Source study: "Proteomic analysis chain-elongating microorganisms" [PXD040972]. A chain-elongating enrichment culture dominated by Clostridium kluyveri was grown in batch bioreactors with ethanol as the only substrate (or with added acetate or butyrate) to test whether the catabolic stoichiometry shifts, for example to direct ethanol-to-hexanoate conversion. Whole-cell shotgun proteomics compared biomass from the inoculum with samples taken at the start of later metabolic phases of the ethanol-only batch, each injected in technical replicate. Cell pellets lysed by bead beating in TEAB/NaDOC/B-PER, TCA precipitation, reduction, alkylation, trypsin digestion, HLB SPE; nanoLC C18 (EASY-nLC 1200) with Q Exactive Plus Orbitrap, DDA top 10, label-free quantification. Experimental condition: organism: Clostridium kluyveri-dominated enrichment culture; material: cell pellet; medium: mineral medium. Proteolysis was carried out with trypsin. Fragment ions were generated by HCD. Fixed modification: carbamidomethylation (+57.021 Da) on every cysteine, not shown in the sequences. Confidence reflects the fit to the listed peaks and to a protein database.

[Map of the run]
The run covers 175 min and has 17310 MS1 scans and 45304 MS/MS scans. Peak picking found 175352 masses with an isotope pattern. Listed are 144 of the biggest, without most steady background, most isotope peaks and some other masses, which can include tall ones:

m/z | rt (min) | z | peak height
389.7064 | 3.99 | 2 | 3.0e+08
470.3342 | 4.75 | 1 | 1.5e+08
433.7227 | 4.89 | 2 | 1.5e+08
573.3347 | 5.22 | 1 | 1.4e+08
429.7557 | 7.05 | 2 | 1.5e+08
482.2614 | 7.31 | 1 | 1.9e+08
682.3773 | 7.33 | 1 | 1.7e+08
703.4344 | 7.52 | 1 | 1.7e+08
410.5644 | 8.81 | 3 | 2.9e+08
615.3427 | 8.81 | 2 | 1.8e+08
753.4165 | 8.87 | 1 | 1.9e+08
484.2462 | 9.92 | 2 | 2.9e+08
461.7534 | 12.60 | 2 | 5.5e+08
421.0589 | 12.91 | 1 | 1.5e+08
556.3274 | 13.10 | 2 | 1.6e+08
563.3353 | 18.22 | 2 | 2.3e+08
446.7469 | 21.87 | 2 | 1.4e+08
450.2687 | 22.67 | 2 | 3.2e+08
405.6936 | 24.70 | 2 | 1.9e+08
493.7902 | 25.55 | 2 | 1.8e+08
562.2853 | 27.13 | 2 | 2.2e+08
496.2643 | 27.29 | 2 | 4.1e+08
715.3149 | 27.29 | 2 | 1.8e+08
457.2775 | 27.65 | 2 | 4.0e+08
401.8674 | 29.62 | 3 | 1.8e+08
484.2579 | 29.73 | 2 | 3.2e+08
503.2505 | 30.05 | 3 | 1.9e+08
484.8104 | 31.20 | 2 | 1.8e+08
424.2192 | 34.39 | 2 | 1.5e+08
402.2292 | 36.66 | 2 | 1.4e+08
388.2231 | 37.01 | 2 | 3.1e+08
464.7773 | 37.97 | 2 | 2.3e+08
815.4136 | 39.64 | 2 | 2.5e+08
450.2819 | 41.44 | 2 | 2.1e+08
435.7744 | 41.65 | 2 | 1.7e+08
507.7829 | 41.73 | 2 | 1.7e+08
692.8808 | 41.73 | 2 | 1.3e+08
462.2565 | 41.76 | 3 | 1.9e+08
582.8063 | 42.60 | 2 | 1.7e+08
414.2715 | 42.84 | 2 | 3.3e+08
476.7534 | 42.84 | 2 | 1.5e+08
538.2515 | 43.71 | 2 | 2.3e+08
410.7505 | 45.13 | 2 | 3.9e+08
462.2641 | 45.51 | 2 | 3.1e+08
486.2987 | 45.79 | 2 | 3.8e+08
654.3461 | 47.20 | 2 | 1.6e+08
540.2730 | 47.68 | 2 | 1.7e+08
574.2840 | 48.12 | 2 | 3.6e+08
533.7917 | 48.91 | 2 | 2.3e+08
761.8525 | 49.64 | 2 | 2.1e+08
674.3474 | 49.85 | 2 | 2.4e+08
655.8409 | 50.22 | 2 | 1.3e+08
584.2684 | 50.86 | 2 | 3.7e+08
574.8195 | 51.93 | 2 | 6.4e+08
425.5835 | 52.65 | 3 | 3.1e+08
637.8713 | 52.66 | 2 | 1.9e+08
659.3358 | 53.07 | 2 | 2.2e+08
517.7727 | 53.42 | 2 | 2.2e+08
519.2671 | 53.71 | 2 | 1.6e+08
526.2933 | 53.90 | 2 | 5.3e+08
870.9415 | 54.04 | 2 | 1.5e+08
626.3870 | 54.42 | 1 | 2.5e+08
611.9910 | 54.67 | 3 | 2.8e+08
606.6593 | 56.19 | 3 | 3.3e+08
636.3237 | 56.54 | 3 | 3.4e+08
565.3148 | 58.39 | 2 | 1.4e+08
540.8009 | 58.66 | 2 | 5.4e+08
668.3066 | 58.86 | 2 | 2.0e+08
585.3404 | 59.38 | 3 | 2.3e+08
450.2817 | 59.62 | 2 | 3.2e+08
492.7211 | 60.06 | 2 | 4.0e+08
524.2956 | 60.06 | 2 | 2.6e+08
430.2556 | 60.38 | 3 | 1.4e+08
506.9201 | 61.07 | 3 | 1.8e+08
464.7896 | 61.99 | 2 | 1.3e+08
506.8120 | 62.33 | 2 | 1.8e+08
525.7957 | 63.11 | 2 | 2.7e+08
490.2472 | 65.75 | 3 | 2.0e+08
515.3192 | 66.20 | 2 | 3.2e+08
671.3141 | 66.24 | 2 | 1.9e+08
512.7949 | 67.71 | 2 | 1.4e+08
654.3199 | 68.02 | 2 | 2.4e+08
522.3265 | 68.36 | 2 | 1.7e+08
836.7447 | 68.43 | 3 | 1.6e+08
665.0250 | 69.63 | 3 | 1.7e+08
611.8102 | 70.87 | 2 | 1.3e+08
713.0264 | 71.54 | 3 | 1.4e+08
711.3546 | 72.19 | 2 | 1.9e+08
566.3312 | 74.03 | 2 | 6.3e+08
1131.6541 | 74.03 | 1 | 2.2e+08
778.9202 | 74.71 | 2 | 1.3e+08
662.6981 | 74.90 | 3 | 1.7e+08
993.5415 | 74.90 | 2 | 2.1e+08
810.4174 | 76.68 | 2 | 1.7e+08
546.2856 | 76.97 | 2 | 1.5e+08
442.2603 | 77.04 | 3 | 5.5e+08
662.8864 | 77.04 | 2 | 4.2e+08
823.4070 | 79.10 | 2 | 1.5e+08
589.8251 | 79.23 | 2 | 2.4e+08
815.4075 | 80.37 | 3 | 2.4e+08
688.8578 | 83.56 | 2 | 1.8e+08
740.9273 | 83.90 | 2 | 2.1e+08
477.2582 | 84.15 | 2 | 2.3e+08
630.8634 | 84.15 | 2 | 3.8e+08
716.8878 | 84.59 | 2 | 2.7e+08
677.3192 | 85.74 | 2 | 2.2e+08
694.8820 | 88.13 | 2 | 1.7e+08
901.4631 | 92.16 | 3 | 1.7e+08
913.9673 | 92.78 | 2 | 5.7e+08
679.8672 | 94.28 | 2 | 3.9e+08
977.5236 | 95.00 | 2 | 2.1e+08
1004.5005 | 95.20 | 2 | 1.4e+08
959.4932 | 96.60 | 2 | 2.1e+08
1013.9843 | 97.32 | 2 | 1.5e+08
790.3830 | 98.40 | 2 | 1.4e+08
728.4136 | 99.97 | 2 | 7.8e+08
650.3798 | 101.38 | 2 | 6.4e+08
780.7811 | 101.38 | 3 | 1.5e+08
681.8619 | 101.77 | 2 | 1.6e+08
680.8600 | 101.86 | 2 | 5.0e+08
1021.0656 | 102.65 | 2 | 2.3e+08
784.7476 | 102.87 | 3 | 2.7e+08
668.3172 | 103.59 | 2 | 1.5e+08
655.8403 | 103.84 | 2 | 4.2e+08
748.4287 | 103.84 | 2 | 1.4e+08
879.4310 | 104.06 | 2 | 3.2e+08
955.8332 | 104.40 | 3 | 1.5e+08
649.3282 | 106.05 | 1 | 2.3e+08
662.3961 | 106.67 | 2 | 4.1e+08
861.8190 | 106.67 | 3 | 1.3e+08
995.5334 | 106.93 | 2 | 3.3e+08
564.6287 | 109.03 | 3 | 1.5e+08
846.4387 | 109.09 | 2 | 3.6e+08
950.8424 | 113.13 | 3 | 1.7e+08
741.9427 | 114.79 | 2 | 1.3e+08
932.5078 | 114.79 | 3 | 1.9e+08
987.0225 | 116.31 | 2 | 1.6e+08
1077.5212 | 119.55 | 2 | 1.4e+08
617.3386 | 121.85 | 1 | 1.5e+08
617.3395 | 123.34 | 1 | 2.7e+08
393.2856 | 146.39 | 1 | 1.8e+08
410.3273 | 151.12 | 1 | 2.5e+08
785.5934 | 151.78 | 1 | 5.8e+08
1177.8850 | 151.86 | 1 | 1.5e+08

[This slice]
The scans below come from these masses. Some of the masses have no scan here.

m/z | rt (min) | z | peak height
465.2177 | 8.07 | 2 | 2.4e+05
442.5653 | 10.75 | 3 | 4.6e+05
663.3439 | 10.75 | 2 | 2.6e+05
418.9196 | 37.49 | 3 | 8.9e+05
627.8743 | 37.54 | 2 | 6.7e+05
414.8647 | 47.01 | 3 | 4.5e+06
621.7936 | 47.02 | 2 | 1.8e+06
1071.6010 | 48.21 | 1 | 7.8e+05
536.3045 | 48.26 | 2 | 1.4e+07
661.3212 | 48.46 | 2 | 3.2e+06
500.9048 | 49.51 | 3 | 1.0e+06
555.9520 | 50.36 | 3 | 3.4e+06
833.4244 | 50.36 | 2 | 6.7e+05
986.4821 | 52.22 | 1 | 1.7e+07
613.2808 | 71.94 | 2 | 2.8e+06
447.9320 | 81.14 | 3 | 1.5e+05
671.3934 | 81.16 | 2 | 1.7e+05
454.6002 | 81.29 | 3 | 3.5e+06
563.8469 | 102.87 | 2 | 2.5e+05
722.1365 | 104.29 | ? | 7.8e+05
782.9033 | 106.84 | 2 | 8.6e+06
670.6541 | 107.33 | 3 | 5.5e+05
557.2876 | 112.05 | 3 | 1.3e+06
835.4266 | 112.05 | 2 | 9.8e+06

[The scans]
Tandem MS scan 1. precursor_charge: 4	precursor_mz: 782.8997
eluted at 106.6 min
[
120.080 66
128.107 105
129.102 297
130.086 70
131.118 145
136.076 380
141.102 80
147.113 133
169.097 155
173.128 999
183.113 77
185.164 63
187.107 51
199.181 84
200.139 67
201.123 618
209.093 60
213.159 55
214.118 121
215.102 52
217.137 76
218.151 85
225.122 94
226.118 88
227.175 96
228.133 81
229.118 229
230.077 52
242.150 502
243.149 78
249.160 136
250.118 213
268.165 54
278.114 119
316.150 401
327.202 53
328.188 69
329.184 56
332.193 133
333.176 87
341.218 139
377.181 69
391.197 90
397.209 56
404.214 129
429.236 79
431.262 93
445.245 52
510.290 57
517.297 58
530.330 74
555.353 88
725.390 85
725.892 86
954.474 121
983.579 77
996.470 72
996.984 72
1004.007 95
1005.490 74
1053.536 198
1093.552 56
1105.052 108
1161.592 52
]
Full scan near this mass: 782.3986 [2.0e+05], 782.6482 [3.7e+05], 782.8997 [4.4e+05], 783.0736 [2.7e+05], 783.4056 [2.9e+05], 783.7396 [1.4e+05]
Proposed peptides:
  TVDLVNYISLQMEENHEQPDKIVVNKA via the M+2 peak: leaning
  TVDLVN(+0.98)YISLQMEENHEQPDKIVVNKA via the M+1 peak: doubtful
Deamidation and a 13C precursor both add about 1 Da.
Matched peaks (top candidate): 136.076 (Y immonium), 173.128 (a2), 183.113 (b2-H2O), 200.139 (y2-H2O), 201.123 (b2), 218.151 (y2), 316.150 (b3), 327.202 (internal-LVN), 328.188 (internal-VDL), 329.184 (internal-SLQ), 332.193 (y3), 377.181 (internal-VNY), 391.197 (internal-NYI), 429.236 (b4), 431.262 (y4), 510.290 (b5-H2O), 530.330 (y5), 983.579 (y9), 996.470 (y17-NH3^2+), 1105.052 (y19^2+), 1161.592 (y20^2+)

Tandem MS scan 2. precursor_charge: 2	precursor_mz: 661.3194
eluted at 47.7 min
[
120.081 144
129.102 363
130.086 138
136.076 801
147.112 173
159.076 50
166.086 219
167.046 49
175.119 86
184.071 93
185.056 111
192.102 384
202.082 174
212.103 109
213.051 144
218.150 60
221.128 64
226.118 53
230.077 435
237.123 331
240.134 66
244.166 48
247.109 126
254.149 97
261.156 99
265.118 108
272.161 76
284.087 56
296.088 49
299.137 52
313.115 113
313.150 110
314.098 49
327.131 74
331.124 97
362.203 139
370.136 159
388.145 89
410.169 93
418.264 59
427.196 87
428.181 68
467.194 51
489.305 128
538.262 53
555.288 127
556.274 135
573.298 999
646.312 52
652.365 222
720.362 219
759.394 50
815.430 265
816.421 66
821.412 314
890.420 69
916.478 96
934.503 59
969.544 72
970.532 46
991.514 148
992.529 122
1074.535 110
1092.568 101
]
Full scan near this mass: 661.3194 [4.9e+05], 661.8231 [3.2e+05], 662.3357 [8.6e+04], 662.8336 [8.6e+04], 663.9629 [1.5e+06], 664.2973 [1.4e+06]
Proposed peptides:
  NDTGITFPNTNK: confident
Matched peaks: 120.081 (F immonium), 129.102 (y1-H2O), 130.086 (y1-NH3), 147.112 (y1), 159.076 (internal-TG), 202.082 (a2), 212.103 (internal-PN), 213.051 (b2-NH3), 230.077 (b2), 254.149 (internal-TGI-H2O), 261.156 (y2), 272.161 (internal-TGI), 313.115 (b3-H2O), 313.150 (internal-PNT), 314.098 (b3-NH3), 331.124 (b3), 362.203 (y3), 370.136 (b4-H2O), 388.145 (b4), 427.196 (internal-PNTN), 555.288 (y5-H2O), 556.274 (y5-NH3), 573.298 (y5), 720.362 (y6), 821.412 (y7), 916.478 (y8-H2O), 934.503 (y8), 991.514 (y9), 1092.568 (y10)

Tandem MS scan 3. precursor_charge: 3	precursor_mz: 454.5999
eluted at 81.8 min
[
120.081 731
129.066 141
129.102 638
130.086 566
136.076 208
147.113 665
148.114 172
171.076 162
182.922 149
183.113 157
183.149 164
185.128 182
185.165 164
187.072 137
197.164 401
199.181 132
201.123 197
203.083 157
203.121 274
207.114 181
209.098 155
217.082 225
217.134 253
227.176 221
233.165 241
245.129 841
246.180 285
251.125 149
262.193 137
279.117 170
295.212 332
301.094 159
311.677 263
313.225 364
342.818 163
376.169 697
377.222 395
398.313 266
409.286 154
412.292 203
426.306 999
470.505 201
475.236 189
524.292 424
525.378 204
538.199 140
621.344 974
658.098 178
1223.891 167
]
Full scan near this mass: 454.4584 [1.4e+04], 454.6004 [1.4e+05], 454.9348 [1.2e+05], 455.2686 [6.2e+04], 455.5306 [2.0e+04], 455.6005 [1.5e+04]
Proposed peptides:
  KALIVTDPFMVK: confident
Matched peaks: 120.081 (F immonium), 129.102 (y1-H2O), 130.086 (y1-NH3), 147.113 (y1), 183.113 (b2-NH3), 185.128 (internal-AL), 199.181 (internal-LI-CO), 201.123 (internal-VT), 217.082 (internal-TD), 217.134 (internal-PF-CO), 227.176 (internal-LI), 245.129 (internal-PF), 246.180 (y2), 279.117 (internal-FM), 295.212 (b3-H2O), 313.225 (b3), 376.169 (internal-PFM), 377.222 (y3), 398.313 (a4), 409.286 (b4-NH3), 426.306 (b4), 475.236 (internal-PFMV), 524.292 (y4), 525.378 (b5), 621.344 (y5)

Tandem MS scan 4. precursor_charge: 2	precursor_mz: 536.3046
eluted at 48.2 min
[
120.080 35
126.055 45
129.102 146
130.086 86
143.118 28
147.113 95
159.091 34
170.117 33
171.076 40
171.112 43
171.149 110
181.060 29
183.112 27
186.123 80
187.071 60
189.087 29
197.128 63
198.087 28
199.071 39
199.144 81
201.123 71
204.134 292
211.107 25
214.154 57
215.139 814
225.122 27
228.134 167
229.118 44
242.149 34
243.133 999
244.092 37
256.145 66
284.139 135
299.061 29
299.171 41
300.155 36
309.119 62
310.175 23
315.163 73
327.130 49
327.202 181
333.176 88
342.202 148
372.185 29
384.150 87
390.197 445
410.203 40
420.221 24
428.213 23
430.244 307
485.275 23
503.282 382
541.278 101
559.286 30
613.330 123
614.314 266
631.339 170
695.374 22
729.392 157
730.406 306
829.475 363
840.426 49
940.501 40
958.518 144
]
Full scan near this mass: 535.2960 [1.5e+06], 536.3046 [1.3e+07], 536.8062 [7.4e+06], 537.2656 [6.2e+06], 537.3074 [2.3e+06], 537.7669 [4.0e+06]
Proposed peptides:
  IEVVQIGEGK: confident
Matched peaks: 129.102 (y1-H2O), 130.086 (y1-NH3), 143.118 (internal-IG-CO), 147.113 (y1), 171.112 (internal-IG), 171.149 (internal-VV-CO), 186.123 (y2-H2O), 187.071 (internal-GE), 199.144 (internal-VV), 201.123 (internal-EV-CO), 204.134 (y2), 211.107 (internal-EV-H2O), 214.154 (internal-QI-CO), 215.139 (a2), 225.122 (b2-H2O), 228.134 (internal-VQ), 229.118 (internal-EV), 242.149 (internal-QI), 243.133 (b2), 244.092 (internal-GEG), 299.171 (internal-QIG), 300.155 (internal-IGE), 315.163 (y3-H2O), 327.202 (internal-VVQ), 333.176 (y3), 342.202 (b3), 372.185 (y4-H2O), 390.197 (y4), 428.213 (internal-QIGE), 485.275 (y5-H2O), 503.282 (y5), 613.330 (y6-H2O), 614.314 (y6-NH3), 631.339 (y6), 730.406 (y7), 829.475 (y8), 940.501 (y9-H2O), 958.518 (y9)

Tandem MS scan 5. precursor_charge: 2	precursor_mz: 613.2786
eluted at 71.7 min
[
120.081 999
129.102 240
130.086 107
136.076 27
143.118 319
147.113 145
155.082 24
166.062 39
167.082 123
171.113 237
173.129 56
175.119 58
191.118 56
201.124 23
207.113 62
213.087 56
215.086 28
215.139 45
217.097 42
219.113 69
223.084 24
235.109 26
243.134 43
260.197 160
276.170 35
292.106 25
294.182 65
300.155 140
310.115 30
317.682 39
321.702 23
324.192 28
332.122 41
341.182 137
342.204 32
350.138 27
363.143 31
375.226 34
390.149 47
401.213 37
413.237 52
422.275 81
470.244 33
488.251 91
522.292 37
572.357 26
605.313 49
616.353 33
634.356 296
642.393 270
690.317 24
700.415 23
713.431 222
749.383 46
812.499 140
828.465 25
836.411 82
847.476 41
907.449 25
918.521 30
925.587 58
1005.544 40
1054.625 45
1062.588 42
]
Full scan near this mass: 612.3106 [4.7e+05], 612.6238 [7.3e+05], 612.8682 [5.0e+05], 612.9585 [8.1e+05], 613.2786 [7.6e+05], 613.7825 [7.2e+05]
Proposed peptides:
  (-17.03)-QMFSDPDKFK: confident
Matched peaks: 120.081 (F immonium), 129.102 (y1-H2O), 130.086 (y1-NH3), 147.113 (y1), 215.086 (a2), 276.170 (y2-H2O), 294.182 (y2), 317.682 (y5^2+), 341.182 (internal-PDK), 390.149 (b3), 422.275 (y3), 488.251 (internal-PDKF), 634.356 (y5), 749.383 (y6), 836.411 (y7)

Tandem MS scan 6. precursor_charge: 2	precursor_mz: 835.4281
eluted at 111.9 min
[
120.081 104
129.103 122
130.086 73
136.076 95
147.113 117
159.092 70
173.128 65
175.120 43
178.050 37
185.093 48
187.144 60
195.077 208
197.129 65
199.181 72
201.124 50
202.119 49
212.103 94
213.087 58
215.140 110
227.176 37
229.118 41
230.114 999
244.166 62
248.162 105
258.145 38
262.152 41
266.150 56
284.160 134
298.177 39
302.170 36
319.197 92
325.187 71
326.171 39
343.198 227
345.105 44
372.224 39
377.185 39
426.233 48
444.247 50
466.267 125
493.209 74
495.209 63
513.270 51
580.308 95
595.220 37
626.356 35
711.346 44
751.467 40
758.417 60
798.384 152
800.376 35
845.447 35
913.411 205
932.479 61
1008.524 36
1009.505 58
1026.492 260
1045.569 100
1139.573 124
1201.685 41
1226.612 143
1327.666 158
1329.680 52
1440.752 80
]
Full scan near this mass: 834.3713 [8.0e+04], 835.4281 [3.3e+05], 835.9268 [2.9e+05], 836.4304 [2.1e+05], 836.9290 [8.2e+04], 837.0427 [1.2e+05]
Proposed peptides:
  TQLTSILDSMNFATK: confident
Matched peaks: 120.081 (F immonium), 129.103 (y1-H2O), 130.086 (y1-NH3), 147.113 (y1), 173.128 (internal-SI-CO), 187.144 (internal-LT-CO), 197.129 (internal-LT-H2O), 199.181 (internal-IL-CO), 201.124 (internal-SI), 202.119 (a2), 212.103 (b2-H2O), 213.087 (b2-NH3), 215.140 (internal-LT), 227.176 (internal-IL), 229.118 (internal-LD), 230.114 (b2), 248.162 (y2), 302.170 (y3-NH3), 319.197 (y3), 325.187 (b3-H2O), 326.171 (b3-NH3), 343.198 (b3), 426.233 (b4-H2O), 444.247 (b4), 466.267 (y4), 513.270 (b5-H2O), 580.308 (y5), 626.356 (b6-H2O), 711.346 (y6), 798.384 (y7), 913.411 (y8), 1026.492 (y9), 1139.573 (y10), 1226.612 (y11), 1327.666 (y12), 1440.752 (y13)

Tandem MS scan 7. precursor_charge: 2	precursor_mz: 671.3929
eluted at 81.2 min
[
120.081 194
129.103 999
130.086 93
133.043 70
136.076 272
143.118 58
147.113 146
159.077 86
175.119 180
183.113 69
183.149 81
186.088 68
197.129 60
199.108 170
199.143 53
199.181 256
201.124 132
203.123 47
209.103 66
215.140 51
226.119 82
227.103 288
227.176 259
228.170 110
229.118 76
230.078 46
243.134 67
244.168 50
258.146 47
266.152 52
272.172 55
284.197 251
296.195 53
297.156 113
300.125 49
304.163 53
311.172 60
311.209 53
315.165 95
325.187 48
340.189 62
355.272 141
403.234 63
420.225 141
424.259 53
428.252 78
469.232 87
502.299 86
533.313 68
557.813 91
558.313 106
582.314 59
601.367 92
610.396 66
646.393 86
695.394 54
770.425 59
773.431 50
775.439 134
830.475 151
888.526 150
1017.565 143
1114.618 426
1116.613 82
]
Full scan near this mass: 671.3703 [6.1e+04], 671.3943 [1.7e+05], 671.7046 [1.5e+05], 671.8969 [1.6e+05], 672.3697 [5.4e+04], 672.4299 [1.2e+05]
Proposed peptides:
  KVPEIELICIK: confident
Matched peaks: 129.103 (y1-H2O), 130.086 (y1-NH3), 133.043 (C(cam) immonium), 147.113 (y1), 228.170 (b2), 340.189 (b6-NH3^2+), 420.225 (y3), 469.232 (internal-PEIE), 533.313 (y4), 557.813 (y9^2+), 558.313 (y9^2+ iso1), 582.314 (internal-PEIEL), 646.393 (y5), 695.394 (internal-PEIELI), 775.439 (y6), 888.526 (y7), 1017.565 (y8), 1114.618 (y9)

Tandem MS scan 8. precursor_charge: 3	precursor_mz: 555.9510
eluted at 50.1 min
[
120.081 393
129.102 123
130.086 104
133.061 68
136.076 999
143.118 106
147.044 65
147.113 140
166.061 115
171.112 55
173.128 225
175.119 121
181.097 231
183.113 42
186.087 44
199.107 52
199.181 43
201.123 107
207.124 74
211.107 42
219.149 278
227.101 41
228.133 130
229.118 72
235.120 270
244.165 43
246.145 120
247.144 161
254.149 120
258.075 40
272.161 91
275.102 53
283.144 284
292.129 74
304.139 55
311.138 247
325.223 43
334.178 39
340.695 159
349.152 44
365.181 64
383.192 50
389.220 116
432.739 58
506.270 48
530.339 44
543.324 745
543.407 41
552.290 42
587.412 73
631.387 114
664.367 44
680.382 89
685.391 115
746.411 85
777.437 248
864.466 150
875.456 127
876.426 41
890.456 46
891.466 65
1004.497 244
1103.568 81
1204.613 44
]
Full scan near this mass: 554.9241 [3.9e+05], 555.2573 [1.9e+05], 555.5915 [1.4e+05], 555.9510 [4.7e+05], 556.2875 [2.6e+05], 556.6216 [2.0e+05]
Proposed peptides:
  YQGLTVEEDTNLRK: confident
Matched peaks: 129.102 (y1-H2O), 130.086 (y1-NH3), 136.076 (Y immonium), 147.113 (y1), 254.149 (internal-GLT-H2O), 272.161 (internal-GLT), 275.102 (b2-NH3), 292.129 (b2), 349.152 (b3), 530.339 (y4), 552.290 (y9^2+), 631.387 (y5), 746.411 (y6), 875.456 (y7), 1004.497 (y8), 1103.568 (y9), 1204.613 (y10)

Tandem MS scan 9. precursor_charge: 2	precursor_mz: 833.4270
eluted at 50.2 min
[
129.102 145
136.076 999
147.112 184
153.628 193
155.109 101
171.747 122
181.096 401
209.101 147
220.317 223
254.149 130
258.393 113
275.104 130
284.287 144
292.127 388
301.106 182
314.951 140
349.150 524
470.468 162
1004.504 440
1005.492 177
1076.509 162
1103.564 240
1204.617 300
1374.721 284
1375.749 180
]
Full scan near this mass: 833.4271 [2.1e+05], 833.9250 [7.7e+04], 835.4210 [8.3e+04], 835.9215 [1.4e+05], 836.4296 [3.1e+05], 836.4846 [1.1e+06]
Same neutral mass as scan 8, at another charge and at about the same time. Shared peaks include scan 8's b2, b3, y1, y8, y9 and y10.
Proposed peptides:
  YQGLTVEEDTNLRK: fairly confident
Matched peaks: 129.102 (y1-H2O), 136.076 (Y immonium), 147.112 (y1), 275.104 (b2-NH3), 292.127 (b2), 349.150 (b3), 1004.504 (y8), 1103.564 (y9), 1204.617 (y10), 1374.721 (y12)

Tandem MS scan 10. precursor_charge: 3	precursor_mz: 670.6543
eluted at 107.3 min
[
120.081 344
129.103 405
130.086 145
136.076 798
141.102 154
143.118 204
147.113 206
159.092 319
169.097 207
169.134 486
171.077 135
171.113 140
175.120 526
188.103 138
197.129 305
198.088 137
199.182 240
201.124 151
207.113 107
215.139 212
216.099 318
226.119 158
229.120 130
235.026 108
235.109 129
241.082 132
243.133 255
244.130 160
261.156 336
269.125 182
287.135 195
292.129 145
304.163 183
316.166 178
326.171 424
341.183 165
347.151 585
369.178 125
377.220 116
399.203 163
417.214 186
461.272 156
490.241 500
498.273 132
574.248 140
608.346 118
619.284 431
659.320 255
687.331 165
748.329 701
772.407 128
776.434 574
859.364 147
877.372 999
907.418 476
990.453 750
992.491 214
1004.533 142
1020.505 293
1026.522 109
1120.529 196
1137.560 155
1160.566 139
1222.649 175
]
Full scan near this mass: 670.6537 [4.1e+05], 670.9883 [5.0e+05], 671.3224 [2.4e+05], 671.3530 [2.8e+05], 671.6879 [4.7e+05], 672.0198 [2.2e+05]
Proposed peptides:
  NTDKDIYGIIEEEWER: confident
Matched peaks: 136.076 (Y immonium), 143.118 (internal-GI-CO), 159.092 (W immonium), 171.113 (internal-GI), 175.120 (y1), 188.103 (a2), 198.088 (b2-H2O), 201.124 (internal-DI-CO), 215.139 (internal-IE-CO), 216.099 (b2), 229.120 (internal-DI), 243.133 (internal-IE), 244.130 (internal-DK), 287.135 (y2-NH3), 304.163 (y2), 490.241 (y3), 574.248 (b5), 619.284 (y4), 687.331 (b6), 748.329 (y5), 859.364 (y6-H2O), 877.372 (y6), 907.418 (b8), 990.453 (y7), 1020.505 (b9), 1160.566 (y9)

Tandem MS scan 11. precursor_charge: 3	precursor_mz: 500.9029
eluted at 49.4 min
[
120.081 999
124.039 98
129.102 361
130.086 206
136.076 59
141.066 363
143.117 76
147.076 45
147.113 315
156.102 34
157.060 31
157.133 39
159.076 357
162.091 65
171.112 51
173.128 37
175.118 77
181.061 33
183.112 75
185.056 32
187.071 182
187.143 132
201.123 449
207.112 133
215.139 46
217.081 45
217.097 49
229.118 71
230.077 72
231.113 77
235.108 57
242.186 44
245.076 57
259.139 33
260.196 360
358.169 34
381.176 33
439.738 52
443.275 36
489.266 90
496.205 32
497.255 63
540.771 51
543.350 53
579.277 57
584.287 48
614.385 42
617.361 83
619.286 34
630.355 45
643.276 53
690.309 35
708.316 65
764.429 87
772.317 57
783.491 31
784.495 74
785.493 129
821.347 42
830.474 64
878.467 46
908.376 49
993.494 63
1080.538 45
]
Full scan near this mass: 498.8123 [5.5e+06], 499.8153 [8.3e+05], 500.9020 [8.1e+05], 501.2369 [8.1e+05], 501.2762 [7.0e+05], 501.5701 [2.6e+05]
Proposed peptides:
  GEFSSN(+0.98)NFKNDLK: confident
Matched peaks: 120.081 (F immonium), 129.102 (y1-H2O), 130.086 (y1-NH3), 147.113 (y1), 159.076 (a2), 187.071 (b2), 201.123 (internal-DL-CO), 207.112 (internal-FS-CO), 217.097 (internal-FS-H2O), 229.118 (internal-DL), 230.077 (internal-N(+0.98)N), 235.108 (internal-FS), 242.186 (y2-H2O), 260.196 (y2), 358.169 (internal-KND), 439.738 (y7^2+), 489.266 (y4), 497.255 (y8^2+), 540.771 (y9^2+), 584.287 (y10^2+), 617.361 (y5), 764.429 (y6), 878.467 (y7), 993.494 (y8), 1080.538 (y9)

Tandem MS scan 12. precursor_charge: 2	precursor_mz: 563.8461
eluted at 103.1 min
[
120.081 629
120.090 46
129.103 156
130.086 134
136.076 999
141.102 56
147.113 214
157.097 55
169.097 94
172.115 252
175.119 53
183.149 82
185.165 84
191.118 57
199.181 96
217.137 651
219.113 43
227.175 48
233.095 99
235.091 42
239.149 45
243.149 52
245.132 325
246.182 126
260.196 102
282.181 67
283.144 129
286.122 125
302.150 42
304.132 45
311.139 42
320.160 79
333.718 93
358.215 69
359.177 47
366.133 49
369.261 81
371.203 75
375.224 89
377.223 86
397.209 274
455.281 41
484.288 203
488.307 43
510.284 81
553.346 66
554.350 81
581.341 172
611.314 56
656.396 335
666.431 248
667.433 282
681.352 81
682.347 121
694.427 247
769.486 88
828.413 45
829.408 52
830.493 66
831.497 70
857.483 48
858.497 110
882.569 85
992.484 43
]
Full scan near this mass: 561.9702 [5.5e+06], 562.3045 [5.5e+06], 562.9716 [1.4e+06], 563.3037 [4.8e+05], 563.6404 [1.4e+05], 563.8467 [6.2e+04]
Proposed peptides:
  MIILPAIDLK: confident
Matched peaks: 129.103 (y1-H2O), 130.086 (y1-NH3), 147.113 (y1), 217.137 (a2), 245.132 (b2), 260.196 (y2), 282.181 (internal-LPA), 358.215 (b3), 375.224 (y3), 397.209 (internal-PAID), 488.307 (y4), 656.396 (y6), 769.486 (y7), 882.569 (y8)

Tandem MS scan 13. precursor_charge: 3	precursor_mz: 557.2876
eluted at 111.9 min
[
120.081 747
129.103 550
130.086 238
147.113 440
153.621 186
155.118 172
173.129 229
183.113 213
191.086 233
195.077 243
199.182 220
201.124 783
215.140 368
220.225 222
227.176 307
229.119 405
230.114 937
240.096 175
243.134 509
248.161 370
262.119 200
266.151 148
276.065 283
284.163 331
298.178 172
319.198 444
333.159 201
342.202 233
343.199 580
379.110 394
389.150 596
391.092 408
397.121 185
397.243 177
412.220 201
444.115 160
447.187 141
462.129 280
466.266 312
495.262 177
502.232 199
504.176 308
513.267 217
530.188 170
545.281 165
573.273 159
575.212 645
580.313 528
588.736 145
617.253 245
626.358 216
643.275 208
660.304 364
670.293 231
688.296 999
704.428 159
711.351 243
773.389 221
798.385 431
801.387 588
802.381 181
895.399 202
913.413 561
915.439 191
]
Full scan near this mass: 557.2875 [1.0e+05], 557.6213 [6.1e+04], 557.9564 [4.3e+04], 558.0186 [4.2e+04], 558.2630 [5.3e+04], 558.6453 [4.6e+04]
The same neutral mass as scan 6, in a different charge state and at about the same time. Recurring here: scan 6's y1, y2, y3, y4, y5, y6, y7 and y8.
Proposed peptides:
  TQLTSILDSMNFATK: confident
Matched peaks: 120.081 (F immonium), 129.103 (y1-H2O), 130.086 (y1-NH3), 147.113 (y1), 230.114 (b2), 248.161 (y2), 319.198 (y3), 333.159 (internal-NFA), 342.202 (internal-ILD), 343.199 (b3), 466.266 (y4), 513.267 (b5-H2O), 580.313 (y5), 626.358 (b6-H2O), 711.351 (y6), 798.385 (y7), 895.399 (y8-H2O), 913.413 (y8)

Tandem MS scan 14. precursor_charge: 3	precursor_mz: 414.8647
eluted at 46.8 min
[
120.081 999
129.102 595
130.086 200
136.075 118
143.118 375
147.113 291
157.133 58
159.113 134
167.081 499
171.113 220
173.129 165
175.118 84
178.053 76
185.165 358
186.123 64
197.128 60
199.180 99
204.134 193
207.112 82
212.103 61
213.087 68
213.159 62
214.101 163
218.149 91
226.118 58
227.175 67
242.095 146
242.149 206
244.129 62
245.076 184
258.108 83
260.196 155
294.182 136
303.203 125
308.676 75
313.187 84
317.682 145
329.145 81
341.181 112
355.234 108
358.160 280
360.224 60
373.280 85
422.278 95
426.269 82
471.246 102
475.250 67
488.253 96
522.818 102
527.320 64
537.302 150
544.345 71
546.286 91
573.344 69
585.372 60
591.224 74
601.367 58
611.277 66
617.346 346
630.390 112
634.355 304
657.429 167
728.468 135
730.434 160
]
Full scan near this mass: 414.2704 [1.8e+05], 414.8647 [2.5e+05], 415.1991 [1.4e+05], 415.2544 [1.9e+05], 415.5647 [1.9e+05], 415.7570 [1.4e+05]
Against scan 5, this peptide measures about 17.03 Da heavier. Recurring here: that scan's y1, y2, y3, y5 and y5^2+.
Proposed peptides:
  QMFSDPDKFK: confident
Matched peaks: 120.081 (F immonium), 129.102 (y1-H2O), 130.086 (y1-NH3), 147.113 (y1), 242.095 (b2-H2O), 294.182 (y2), 308.676 (y5-H2O^2+), 317.682 (y5^2+), 341.181 (internal-PDK), 422.278 (y3), 488.253 (internal-PDKF), 537.302 (y4), 591.224 (b5-H2O), 634.355 (y5)

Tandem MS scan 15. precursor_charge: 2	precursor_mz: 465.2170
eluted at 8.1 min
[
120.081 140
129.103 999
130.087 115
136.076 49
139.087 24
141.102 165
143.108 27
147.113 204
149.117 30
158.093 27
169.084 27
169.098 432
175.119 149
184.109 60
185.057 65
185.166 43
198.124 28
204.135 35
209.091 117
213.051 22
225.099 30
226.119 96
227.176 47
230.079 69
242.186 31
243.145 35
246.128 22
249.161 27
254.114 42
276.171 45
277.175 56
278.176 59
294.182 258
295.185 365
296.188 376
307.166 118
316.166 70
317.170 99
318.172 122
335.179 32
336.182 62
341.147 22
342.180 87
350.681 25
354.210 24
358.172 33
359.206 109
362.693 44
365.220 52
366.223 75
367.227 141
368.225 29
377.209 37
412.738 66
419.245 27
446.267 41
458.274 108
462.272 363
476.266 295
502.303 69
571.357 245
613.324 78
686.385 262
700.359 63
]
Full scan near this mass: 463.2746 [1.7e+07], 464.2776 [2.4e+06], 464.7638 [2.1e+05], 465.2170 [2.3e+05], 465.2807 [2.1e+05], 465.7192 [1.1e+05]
Proposed peptides:
  DNSHGMIR: fairly confident
Matched peaks: 158.093 (y1-NH3), 175.119 (y1), 213.051 (b2-NH3), 230.079 (b2), 307.166 (y5^2+), 350.681 (y6^2+), 419.245 (y3), 476.266 (y4), 613.324 (y5), 700.359 (y6)

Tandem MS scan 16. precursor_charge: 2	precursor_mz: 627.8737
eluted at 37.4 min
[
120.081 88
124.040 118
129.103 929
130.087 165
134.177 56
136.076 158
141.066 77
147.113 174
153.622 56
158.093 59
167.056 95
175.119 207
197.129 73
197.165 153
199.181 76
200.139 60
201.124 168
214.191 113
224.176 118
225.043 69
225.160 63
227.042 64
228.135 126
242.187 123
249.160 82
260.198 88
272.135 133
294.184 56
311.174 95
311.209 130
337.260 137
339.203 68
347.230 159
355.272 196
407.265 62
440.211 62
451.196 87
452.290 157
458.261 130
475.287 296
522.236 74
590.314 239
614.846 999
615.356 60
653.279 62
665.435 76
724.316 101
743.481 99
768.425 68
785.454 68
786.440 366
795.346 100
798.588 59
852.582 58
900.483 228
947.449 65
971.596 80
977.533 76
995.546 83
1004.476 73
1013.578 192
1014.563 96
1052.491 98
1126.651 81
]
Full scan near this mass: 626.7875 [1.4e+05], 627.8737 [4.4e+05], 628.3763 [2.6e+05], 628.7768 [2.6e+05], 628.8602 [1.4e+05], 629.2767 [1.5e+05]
Proposed peptides:
  KLINPVN(+0.98)QSIK: confident
Matched peaks: 129.103 (y1-H2O), 130.087 (y1-NH3), 147.113 (y1), 214.191 (a2), 224.176 (b2-H2O), 225.160 (b2-NH3), 242.187 (b2), 260.198 (y2), 311.174 (internal-NPV), 337.260 (b3-H2O), 347.230 (y3), 355.272 (b3), 452.290 (b4-NH3), 458.261 (y4-NH3), 475.287 (y4), 590.314 (y5), 665.435 (b6), 768.425 (y7-H2O), 786.440 (y7), 900.483 (y8), 977.533 (b9-H2O), 995.546 (b9), 1013.578 (y9), 1126.651 (y10)

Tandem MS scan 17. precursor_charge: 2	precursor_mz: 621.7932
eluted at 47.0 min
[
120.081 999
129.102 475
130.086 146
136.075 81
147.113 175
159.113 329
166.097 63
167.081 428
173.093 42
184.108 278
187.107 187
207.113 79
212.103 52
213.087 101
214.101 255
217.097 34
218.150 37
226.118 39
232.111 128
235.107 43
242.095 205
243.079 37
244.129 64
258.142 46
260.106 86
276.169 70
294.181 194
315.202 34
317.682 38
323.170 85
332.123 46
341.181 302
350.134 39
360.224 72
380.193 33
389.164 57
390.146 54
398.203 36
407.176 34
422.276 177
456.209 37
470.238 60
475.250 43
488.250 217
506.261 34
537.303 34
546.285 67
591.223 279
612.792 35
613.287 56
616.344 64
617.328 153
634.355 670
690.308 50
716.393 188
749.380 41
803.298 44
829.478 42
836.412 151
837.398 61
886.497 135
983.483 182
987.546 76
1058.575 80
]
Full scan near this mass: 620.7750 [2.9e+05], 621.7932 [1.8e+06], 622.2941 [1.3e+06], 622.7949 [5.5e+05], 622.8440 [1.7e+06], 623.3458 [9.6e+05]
The same neutral mass as scan 14, in a different charge state and at about the same time. Shared peaks include that scan's y1, y2, y3, y4, y5 and y5^2+.
Proposed peptides:
  QMFSDPDKFK: confident
Matched peaks: 120.081 (F immonium), 129.102 (y1-H2O), 130.086 (y1-NH3), 147.113 (y1), 207.113 (internal-FS-CO), 213.087 (internal-DP), 217.097 (internal-FS-H2O), 232.111 (a2), 235.107 (internal-FS), 242.095 (b2-H2O), 243.079 (b2-NH3), 244.129 (internal-DK), 260.106 (b2), 276.169 (y2-H2O), 294.181 (y2), 317.682 (y5^2+), 332.123 (internal-FSD-H2O), 341.181 (internal-PDK), 350.134 (internal-FSD), 389.164 (b3-H2O), 390.146 (b3-NH3), 407.176 (b3), 422.276 (y3), 456.209 (internal-DPDK), 488.250 (internal-PDKF), 537.303 (y4), 591.223 (b5-H2O), 612.792 (prec-H2O^2+), 616.344 (y5-H2O), 617.328 (y5-NH3), 634.355 (y5), 749.380 (y6), 803.298 (b7-H2O), 836.412 (y7), 983.483 (y8)

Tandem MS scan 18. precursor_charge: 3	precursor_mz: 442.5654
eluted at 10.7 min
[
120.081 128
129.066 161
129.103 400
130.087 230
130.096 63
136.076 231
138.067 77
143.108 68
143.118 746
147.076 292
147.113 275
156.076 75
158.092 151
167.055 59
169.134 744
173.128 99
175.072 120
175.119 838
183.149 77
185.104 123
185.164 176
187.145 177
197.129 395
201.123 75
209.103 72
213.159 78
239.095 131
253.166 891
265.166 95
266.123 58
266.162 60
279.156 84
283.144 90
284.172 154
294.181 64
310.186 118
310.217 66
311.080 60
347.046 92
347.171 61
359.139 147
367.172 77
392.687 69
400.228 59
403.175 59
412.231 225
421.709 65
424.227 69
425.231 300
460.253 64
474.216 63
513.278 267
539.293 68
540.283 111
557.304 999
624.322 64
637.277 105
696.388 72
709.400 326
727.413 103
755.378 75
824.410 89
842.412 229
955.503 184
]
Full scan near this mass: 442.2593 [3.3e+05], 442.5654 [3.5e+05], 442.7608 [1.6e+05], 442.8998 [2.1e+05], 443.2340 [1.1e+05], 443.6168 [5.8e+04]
Proposed peptides:
  SSPVLSGGQTGAHK: confident
Matched peaks: 129.103 (y1-H2O), 130.087 (y1-NH3), 147.076 (a2), 147.113 (y1), 175.072 (b2), 266.162 (y2-H2O), 284.172 (y2), 412.231 (y4), 421.709 (y9^2+), 513.278 (y5), 755.378 (y8), 824.410 (y9-H2O), 842.412 (y9), 955.503 (y10)

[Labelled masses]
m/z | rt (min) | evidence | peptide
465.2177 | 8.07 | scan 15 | DNSHGMIR
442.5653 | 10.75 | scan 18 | SSPVLSGGQTGAHK
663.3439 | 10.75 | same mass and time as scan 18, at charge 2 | SSPVLSGGQTGAHK
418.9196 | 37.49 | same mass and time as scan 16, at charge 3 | KLINPVN(+0.98)QSIK
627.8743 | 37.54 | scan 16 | KLINPVN(+0.98)QSIK
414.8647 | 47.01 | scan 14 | QMFSDPDKFK
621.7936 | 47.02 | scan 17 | QMFSDPDKFK
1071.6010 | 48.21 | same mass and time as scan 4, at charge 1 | IEVVQIGEGK
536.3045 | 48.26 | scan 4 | IEVVQIGEGK
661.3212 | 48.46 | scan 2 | NDTGITFPNTNK
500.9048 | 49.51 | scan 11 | GEFSSN(+0.98)NFKNDLK
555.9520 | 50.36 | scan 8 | YQGLTVEEDTNLRK
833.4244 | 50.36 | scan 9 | YQGLTVEEDTNLRK
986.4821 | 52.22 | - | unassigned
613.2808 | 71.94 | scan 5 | (-17.03)-QMFSDPDKFK
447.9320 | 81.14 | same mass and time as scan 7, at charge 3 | KVPEIELICIK
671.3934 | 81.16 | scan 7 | KVPEIELICIK
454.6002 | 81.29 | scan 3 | KALIVTDPFMVK
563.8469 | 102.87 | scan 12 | MIILPAIDLK
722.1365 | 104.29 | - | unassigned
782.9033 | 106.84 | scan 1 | TVDLVNYISLQMEENHEQPDKIVVNKA via the M+2 peak (uncertain)
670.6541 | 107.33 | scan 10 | NTDKDIYGIIEEEWER
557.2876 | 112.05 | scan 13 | TQLTSILDSMNFATK
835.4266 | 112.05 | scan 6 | TQLTSILDSMNFATK